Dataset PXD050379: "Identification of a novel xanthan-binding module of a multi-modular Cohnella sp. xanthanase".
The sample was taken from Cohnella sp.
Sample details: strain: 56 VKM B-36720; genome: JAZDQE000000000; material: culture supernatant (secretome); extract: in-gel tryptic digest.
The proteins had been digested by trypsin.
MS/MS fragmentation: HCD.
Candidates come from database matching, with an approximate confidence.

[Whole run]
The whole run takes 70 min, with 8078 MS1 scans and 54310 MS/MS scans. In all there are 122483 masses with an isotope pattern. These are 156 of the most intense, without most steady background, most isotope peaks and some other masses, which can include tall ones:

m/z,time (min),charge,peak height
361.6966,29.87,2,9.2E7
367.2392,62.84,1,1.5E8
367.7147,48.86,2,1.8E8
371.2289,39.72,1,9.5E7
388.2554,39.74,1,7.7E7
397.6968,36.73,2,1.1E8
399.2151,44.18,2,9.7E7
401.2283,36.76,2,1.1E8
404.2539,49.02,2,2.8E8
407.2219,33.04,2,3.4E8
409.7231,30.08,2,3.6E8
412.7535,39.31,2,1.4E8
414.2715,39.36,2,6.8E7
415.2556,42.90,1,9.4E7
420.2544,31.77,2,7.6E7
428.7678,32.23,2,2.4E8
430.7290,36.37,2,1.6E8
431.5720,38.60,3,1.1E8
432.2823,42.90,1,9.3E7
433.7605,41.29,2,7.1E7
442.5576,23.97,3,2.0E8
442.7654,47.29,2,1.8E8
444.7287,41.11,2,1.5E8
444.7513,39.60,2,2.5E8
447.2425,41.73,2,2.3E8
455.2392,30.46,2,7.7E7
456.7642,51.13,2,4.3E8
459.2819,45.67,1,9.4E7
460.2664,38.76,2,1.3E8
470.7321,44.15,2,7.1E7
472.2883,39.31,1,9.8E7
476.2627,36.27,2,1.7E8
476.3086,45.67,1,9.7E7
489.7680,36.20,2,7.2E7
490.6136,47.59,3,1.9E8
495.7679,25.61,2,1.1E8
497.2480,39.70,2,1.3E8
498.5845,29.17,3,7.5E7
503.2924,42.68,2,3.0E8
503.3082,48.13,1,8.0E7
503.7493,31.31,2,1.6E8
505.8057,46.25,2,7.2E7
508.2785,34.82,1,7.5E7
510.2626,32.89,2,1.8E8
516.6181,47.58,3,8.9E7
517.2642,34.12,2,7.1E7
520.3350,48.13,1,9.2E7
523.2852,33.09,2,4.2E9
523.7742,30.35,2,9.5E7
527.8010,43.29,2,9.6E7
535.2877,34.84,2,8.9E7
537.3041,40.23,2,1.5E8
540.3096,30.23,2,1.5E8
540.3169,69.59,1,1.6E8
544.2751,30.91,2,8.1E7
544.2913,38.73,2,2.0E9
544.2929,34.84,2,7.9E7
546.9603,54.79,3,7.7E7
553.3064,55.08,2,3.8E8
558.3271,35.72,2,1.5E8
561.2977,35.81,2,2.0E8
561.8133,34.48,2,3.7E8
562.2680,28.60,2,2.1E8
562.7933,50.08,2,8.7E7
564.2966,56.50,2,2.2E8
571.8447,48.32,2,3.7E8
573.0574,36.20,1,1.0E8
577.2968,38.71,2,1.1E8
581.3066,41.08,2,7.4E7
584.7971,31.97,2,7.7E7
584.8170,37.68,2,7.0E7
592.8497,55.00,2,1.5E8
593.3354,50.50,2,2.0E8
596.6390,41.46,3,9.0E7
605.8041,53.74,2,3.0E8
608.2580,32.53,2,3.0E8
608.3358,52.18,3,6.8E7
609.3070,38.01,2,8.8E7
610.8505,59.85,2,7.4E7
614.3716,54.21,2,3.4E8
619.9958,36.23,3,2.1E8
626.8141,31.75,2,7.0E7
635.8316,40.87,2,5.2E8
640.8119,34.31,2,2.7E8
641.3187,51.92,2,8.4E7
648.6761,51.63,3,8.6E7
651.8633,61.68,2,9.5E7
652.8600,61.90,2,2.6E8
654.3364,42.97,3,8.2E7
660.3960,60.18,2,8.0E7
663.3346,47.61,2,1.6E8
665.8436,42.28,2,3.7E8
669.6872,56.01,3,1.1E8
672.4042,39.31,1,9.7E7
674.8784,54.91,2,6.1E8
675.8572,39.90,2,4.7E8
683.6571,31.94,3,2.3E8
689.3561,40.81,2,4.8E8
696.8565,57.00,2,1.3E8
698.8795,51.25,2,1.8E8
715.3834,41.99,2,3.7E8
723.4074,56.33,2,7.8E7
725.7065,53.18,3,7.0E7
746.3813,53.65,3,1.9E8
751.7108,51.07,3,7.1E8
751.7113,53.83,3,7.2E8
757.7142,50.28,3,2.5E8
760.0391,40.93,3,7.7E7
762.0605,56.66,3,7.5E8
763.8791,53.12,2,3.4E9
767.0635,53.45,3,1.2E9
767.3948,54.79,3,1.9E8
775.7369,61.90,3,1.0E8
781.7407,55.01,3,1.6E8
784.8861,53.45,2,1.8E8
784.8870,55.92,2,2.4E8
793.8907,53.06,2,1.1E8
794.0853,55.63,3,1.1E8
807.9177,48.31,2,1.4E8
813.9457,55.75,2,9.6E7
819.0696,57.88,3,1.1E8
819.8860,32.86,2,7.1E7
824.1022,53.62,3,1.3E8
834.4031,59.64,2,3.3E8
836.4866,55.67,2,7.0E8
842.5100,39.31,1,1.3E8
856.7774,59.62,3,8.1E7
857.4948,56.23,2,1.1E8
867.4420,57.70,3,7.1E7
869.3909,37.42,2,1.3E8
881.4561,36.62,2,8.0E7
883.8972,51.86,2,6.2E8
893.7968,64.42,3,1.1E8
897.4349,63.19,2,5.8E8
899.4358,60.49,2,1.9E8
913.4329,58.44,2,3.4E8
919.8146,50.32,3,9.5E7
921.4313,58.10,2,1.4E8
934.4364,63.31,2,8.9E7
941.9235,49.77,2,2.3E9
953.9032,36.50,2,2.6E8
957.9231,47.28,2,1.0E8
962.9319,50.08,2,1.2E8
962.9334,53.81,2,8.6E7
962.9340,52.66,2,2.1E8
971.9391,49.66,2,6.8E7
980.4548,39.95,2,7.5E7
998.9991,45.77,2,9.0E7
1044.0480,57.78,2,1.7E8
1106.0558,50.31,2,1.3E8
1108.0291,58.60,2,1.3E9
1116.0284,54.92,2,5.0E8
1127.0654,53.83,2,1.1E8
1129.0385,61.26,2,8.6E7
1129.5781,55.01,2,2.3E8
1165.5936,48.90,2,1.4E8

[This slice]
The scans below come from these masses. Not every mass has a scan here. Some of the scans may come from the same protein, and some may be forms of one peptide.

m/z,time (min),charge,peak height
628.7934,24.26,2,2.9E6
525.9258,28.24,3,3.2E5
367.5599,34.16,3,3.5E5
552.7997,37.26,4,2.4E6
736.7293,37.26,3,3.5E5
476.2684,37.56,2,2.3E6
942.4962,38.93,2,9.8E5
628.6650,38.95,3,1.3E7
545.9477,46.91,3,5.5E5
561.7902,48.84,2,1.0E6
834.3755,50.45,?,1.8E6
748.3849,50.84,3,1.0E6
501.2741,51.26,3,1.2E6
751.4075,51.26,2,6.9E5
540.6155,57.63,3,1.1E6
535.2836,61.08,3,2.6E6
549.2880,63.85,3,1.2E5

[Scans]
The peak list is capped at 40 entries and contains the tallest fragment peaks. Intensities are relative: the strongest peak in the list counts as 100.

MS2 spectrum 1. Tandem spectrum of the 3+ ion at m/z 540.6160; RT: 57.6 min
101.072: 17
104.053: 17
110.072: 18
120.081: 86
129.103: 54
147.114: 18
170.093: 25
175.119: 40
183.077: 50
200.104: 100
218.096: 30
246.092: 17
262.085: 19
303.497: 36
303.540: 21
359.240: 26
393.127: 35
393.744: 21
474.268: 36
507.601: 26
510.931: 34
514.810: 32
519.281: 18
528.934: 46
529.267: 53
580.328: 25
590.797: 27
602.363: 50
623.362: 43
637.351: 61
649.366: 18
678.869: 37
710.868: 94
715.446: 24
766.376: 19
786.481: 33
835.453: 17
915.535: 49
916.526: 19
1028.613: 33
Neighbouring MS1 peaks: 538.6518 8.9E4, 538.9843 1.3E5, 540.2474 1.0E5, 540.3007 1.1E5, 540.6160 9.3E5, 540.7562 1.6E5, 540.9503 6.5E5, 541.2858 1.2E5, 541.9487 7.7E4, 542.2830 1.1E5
Matched peaks: 200.10: b2, 710.87: y12^2, 637.35: y11^2, 602.36: y5, 183.08: b2-17, 915.54: y8, 175.12: y1, 678.87: y12-64^2, 474.27: y4, 393.13: M(ox)NM internal, 786.48: y7, 1028.61: y9, 514.81: y9^2, 218.10: NM-28 internal, 359.24: y3, 580.33: y10^2, 715.45: y6, 393.74: y7^2, 262.09: M(ox)N internal, 766.38: y13-17^2, 519.28: prec-64^3, 101.07: imm. Q, 246.09: NM internal, 104.05: imm. M
Best match: AQM(ox)NMIEAIKDALR
How sure: 0.98

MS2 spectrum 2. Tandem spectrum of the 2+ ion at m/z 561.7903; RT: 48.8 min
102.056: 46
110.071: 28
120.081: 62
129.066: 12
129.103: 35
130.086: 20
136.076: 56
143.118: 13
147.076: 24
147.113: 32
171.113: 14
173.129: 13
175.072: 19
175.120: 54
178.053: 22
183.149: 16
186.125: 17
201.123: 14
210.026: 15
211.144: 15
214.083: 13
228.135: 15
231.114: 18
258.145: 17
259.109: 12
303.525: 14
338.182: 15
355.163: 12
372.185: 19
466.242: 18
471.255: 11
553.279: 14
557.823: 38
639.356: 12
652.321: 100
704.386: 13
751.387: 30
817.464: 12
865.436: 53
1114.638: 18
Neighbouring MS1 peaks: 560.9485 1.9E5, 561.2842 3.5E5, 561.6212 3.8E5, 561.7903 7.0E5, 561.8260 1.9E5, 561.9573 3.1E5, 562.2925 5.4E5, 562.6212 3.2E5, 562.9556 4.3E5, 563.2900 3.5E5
Matched peaks: 652.32: y4, 136.08: imm. Y, 175.12: y1, 865.44: y6, 751.39: y5, 372.19: b4, 466.24: y3, 258.15: b3, 228.14: LN internal, 338.18: y2, 171.11: GL internal, 553.28: prec-17^2, 143.12: GL-28 internal, 355.16: b4-17, 471.26: b5
Best match: SGLNVWQYR
How sure: 0.99

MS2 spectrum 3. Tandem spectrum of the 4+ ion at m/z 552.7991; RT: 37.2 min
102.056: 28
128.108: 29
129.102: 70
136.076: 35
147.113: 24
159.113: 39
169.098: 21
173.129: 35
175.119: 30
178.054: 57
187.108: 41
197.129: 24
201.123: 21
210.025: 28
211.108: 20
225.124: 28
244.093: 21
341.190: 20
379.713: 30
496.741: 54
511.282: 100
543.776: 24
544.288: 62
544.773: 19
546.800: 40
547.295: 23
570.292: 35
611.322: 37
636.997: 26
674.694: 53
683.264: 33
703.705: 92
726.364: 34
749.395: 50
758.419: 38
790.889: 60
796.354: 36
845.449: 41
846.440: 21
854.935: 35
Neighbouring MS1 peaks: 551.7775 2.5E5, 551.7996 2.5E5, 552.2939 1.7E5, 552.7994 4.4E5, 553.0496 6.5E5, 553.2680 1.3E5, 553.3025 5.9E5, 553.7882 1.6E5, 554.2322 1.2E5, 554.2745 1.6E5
Matched peaks: 511.28: y9^2, 703.71: y19^3, 790.89: y14^2, 674.69: y18^3, 187.11: b2, 546.80: y10^2, 159.11: a2, 611.32: y11^2, 854.94: y15^2, 570.29: y15^3, 173.13: SL-28 internal, 726.36: y13^2, 175.12: y1, 102.06: imm. E, 637.00: y17^3, 169.10: b2-18, 201.12: SL internal, 341.19: y9^3
Best match: VSLSIKETEEAPAQPERAPR
How sure: 0.99

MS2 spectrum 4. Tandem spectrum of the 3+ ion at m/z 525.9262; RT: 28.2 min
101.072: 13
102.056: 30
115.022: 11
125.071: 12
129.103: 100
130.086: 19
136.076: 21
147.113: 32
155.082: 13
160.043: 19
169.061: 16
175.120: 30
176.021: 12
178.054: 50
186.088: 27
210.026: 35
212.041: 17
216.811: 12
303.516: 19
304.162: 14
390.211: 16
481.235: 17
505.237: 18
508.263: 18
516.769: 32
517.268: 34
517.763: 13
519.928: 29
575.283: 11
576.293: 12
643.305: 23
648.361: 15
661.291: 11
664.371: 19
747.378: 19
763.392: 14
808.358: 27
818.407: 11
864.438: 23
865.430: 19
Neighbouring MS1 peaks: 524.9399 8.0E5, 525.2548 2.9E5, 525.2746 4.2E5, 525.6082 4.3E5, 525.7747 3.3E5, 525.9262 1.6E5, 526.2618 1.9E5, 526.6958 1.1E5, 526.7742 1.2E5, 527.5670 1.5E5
Matched peaks: 175.12: y1, 102.06: imm. E, 519.93: prec-18^3, 747.38: y7, 505.24: y5, 390.21: y4, 101.07: a1, 818.41: y8
Best match: QAAEETKAELDASGR
How sure: 0.90

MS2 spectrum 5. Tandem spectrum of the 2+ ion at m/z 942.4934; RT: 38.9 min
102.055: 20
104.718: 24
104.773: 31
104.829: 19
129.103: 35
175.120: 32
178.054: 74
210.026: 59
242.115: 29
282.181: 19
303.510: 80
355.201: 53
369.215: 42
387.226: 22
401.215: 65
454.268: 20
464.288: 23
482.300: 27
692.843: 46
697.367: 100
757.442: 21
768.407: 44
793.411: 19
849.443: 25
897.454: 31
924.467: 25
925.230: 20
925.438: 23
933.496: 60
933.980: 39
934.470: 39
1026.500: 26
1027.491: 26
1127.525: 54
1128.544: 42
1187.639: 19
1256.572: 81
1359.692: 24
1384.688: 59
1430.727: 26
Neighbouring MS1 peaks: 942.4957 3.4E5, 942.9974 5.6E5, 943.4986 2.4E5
Matched peaks: 697.37: y6, 1256.57: y11, 401.22: y3, 933.50: prec-18^2, 1384.69: y12, 1127.53: y10, 692.84: y12^2, 768.41: y7, 369.22: b4-18, 933.98: prec-17^2, 175.12: y1, 897.45: y8, 482.30: b5-18, 1026.50: y9, 849.44: y15^2, 387.23: b4, 757.44: b7, 102.06: imm. E, 282.18: b3-18, 1187.64: b11
Best match: VSLSIKETEEAPAQPER
How sure: 0.99

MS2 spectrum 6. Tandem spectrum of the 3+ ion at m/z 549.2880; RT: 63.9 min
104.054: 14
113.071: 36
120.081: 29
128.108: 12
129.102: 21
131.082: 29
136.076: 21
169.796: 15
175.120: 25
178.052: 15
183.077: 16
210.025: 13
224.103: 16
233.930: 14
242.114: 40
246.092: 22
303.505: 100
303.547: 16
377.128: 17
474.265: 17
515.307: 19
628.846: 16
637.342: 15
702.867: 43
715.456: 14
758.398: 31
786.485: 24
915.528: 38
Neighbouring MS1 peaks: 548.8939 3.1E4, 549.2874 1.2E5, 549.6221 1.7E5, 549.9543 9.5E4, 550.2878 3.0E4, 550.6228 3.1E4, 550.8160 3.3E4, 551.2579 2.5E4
Compared with scan 1, the neutral mass is about 26.02 Da heavier. Recurring here: scan 1's y1, y4, y6, y7, y8 and y11^2.
Matched peaks: 702.87: y12^2, 242.11: b2, 915.53: y8, 758.40: y13-17^2, 175.12: y1, 786.49: y7, 246.09: MN internal, 474.27: y4, 224.10: b2-18, 628.85: y11-17^2, 637.34: y11^2, 715.46: y6, 104.05: imm. M
Best match: (ac)-AQMNMIEAIKDALR
How sure: 0.99

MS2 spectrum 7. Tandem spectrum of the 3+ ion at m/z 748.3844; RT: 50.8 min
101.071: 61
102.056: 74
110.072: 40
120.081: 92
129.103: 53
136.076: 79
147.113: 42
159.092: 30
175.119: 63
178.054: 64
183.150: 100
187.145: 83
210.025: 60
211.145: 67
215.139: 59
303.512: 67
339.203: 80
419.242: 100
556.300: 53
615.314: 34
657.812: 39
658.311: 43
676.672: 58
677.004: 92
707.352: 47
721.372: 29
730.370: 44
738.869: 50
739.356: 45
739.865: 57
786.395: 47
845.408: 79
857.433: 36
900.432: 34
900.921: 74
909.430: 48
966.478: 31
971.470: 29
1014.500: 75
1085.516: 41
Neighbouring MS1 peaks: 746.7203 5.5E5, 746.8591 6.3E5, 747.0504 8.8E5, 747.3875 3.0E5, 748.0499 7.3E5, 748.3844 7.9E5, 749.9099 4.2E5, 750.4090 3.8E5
Matched peaks: 419.24: y3, 183.15: PL-28 internal, 120.08: imm. F, 677.00: y17^3+i, 187.15: a2, 339.20: PLQ internal, 845.41: y14^2, 1014.50: y17^2, 900.92: y15-17^2, 102.06: imm. E, 211.15: PL internal, 175.12: y1, 101.07: imm. Q, 215.14: b2, 676.67: y17^3, 556.30: y4, 909.43: y15^2, 707.35: y12^2, 786.40: y6, 658.31: y11^2+i, 1085.52: y9, 110.07: imm. H, 657.81: y11^2, 857.43: y7, 615.31: PLQFE internal, 900.43: y15-18^2, 971.47: y8
Best match: LTPLQFEVTQNNATEHPFR selected as M+1
How sure: 0.99

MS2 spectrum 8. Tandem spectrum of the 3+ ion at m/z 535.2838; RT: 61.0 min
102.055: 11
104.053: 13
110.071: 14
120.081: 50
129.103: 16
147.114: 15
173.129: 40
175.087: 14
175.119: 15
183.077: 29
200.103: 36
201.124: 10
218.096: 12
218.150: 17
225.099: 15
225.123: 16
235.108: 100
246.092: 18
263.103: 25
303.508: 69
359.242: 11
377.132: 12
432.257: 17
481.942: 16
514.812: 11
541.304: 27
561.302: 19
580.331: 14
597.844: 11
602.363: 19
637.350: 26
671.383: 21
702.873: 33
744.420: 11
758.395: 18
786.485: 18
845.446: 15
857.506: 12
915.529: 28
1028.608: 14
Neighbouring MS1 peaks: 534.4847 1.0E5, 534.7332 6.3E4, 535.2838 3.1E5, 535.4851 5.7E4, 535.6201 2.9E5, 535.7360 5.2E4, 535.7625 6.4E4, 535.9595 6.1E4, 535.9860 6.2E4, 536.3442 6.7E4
Against scan 1, the neutral mass is about 16.00 Da lighter. The peaks in common include that scan's y3, y5, y7, y8, y9, y9^2, y10^2 and y11^2. Shifted by that mass, divided by the ion's charge: scan 1's y12^2 to 702.87.
Matched peaks: 200.10: b2, 702.87: y12^2, 183.08: b2-17, 915.53: y8, 637.35: y11^2, 602.36: y5, 786.49: y7, 758.40: y13-17^2, 175.12: y1, 1028.61: y9, 580.33: y10^2, 104.05: imm. M, 377.13: MNM internal, 102.06: imm. E, 359.24: y3, 514.81: y9^2
Best match: AQMNMIEAIKDALR
How sure: 0.99

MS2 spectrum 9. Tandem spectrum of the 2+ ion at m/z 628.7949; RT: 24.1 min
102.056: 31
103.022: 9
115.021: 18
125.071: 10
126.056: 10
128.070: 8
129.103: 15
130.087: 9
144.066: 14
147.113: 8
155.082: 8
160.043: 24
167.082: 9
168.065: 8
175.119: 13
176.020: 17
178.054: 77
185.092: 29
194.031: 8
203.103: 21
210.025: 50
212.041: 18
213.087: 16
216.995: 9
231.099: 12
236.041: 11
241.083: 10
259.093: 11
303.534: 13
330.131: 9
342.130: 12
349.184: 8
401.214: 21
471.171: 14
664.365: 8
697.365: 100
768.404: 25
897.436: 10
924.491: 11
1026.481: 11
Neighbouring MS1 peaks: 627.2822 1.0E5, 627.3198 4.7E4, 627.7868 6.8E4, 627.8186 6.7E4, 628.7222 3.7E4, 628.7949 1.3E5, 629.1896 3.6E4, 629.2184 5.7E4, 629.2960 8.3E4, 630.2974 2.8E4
Compared with scan 5, this peptide measures about 627.40 Da lighter. Recurring here: that scan's y1, y3, y6, y7, y8 and y9.
Matched peaks: 697.37: y6, 102.06: a1, 768.40: y7, 401.21: y3, 203.10: a2, 213.09: b2-18, 471.17: b4-18, 175.12: y1, 342.13: b3-18, 231.10: b2, 259.09: EE internal, 1026.48: y9, 241.08: EE-18 internal, 897.44: y8, 330.13: EEA internal, 349.18: y6^2
Best match: ETEEAPAQPER
How sure: 0.99

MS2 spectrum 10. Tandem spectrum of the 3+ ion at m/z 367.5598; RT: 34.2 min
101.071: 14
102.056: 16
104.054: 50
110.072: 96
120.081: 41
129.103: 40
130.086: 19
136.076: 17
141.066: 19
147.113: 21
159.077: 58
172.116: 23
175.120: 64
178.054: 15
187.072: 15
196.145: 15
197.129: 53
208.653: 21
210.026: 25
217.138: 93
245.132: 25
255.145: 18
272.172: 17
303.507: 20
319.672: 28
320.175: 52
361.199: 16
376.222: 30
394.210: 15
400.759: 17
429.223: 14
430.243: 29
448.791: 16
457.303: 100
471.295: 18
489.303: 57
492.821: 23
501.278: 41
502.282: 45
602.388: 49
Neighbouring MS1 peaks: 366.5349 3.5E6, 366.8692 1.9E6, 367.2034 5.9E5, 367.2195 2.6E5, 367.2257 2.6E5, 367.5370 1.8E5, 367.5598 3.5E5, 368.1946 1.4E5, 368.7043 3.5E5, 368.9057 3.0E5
Matched peaks: 457.30: y7^2, 175.12: y1, 159.08: a2, 492.82: y8^2, 208.65: y3^2, 400.76: y6^2, 102.06: imm. E, 448.79: y7-17^2, 187.07: b2
Best match: DALRVELKR selected as M+1
How sure: 0.99

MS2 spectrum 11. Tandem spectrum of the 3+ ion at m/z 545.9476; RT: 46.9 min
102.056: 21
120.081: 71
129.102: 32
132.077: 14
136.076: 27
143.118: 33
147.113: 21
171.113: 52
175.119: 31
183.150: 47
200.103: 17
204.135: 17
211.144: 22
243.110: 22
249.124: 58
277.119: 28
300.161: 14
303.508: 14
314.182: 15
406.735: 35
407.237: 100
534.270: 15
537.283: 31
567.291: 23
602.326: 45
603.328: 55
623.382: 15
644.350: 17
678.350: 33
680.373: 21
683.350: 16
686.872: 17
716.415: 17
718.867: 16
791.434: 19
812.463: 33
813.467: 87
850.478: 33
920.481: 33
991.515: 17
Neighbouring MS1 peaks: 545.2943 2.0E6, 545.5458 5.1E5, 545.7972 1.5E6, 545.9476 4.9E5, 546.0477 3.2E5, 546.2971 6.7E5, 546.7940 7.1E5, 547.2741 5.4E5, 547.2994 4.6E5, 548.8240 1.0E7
Matched peaks: 175.12: y1, 102.06: imm. E, 200.10: b2, 718.87: y12^2
Best match: AQM(ox)NM(ox)IEAIKDALR
How sure: 0.45

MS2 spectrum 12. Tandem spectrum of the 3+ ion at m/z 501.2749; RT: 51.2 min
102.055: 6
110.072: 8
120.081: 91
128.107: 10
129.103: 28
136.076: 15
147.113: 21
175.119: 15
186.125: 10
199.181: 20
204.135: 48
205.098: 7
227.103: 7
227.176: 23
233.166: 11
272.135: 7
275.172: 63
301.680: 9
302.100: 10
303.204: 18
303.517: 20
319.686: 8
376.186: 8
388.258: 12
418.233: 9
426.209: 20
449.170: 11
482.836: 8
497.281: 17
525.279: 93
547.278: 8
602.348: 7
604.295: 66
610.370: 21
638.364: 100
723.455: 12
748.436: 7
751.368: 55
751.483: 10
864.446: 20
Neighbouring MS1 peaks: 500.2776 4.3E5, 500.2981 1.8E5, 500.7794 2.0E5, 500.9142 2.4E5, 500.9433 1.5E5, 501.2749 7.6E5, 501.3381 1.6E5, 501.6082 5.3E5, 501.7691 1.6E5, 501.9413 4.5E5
Matched peaks: 638.36: b6, 525.28: b5, 120.08: imm. F, 604.30: y6, 751.37: y7, 204.14: y2, 129.10: y1-18, 227.18: LL internal, 147.11: y1, 610.37: a6, 426.21: b4, 864.45: y8, 199.18: LL-28 internal, 303.20: y3, 497.28: a5, 449.17: FGED internal, 186.13: y2-18, 302.10: GED internal, 418.23: y4, 547.28: y5, 376.19: y7^2, 319.69: b6^2, 272.14: b2, 205.10: b4-17^2, 102.06: imm. E
Best match: RDPGVLLFGEDVGK
How sure: 0.99

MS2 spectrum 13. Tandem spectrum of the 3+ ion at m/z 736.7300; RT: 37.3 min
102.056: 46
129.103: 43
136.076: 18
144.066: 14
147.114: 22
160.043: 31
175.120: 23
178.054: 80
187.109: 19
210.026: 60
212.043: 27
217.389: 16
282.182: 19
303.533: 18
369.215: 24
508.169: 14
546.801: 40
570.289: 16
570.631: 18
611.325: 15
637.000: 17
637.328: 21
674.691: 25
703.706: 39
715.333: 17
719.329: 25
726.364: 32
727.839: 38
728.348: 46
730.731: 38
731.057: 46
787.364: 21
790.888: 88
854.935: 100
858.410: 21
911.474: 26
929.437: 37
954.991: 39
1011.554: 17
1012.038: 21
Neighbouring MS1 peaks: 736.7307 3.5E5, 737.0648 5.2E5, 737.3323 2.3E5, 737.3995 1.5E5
The same neutral mass as scan 3, in a different charge state and at about the same time. Recurring here: scan 3's y10^2, y11^2, y13^2, y14^2, y15^2, y17^3, y18^3 and y19^3.
Matched peaks: 854.94: y15^2, 790.89: y14^2, 102.06: imm. E, 731.06: prec-17^3, 546.80: y10^2, 954.99: y17^2, 703.71: y19^3, 730.73: prec-18^3, 726.36: y13^2, 911.47: y16^2, 674.69: y18^3, 369.22: b4-18, 175.12: y1, 637.33: y17^3+i, 282.18: b3-18, 187.11: b2, 1011.55: y18^2, 637.00: y17^3, 611.33: y11^2
Best match: VSLSIKETEEAPAQPERAPR
How sure: 0.90

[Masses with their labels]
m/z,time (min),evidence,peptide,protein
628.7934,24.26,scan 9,ETEEAPAQPER,rpsA
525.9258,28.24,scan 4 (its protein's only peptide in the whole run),QAAEETKAELDASGR,msrB (rests on one peptide)
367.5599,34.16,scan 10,DALRVELKR selected as M+1,Alpha-ketoacid dehydrogenase subunit beta (A0ABT6TFT4)
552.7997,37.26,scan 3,VSLSIKETEEAPAQPERAPR,rpsA
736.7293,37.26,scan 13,VSLSIKETEEAPAQPERAPR,rpsA
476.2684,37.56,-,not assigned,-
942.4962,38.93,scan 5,VSLSIKETEEAPAQPER,rpsA
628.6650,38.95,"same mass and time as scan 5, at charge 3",VSLSIKETEEAPAQPER,rpsA
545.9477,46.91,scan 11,AQM(ox)NM(ox)IEAIKDALR (only a guess),"Alpha-ketoacid dehydrogenase subunit beta (A0ABT6TFT4), if the peptide is right"
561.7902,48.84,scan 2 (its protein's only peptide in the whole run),SGLNVWQYR,GNAT family N-acetyltransferase (A0ABT6TI37) (rests on one peptide)
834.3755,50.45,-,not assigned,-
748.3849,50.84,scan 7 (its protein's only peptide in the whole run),LTPLQFEVTQNNATEHPFR selected as M+1,msrB (rests on one peptide)
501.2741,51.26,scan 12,RDPGVLLFGEDVGK,Alpha-ketoacid dehydrogenase subunit beta (A0ABT6TFT4)
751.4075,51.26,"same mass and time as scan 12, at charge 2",RDPGVLLFGEDVGK,Alpha-ketoacid dehydrogenase subunit beta (A0ABT6TFT4)
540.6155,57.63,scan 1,AQM(ox)NMIEAIKDALR,Alpha-ketoacid dehydrogenase subunit beta (A0ABT6TFT4)
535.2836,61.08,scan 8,AQMNMIEAIKDALR,Alpha-ketoacid dehydrogenase subunit beta (A0ABT6TFT4)
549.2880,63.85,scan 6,(ac)-AQMNMIEAIKDALR,Alpha-ketoacid dehydrogenase subunit beta (A0ABT6TFT4)

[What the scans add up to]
- Scans 1, 6, 8, 10 and 12: 3 peptides of Alpha-ketoacid dehydrogenase subunit beta (KB449_11985, A0ABT6TFT4, Cohnella hashimotonis). These scans cover residues 2-33 of its 325 residues. Scan 11 may belong here too.
- Scans 3, 5, 9 and 13: 3 peptides of 30S ribosomal protein S1 (rpsA, A0ABT6THN4, Cohnella hashimotonis). These scans cover residues 361-380 of its 413 residues.
- Scans 4 and 7: 2 peptides of Multifunctional fusion protein (msrB, A0ABT6TAZ5, Cohnella hashimotonis). These scans cover residues 110-124 and 187-205 of its 321 residues.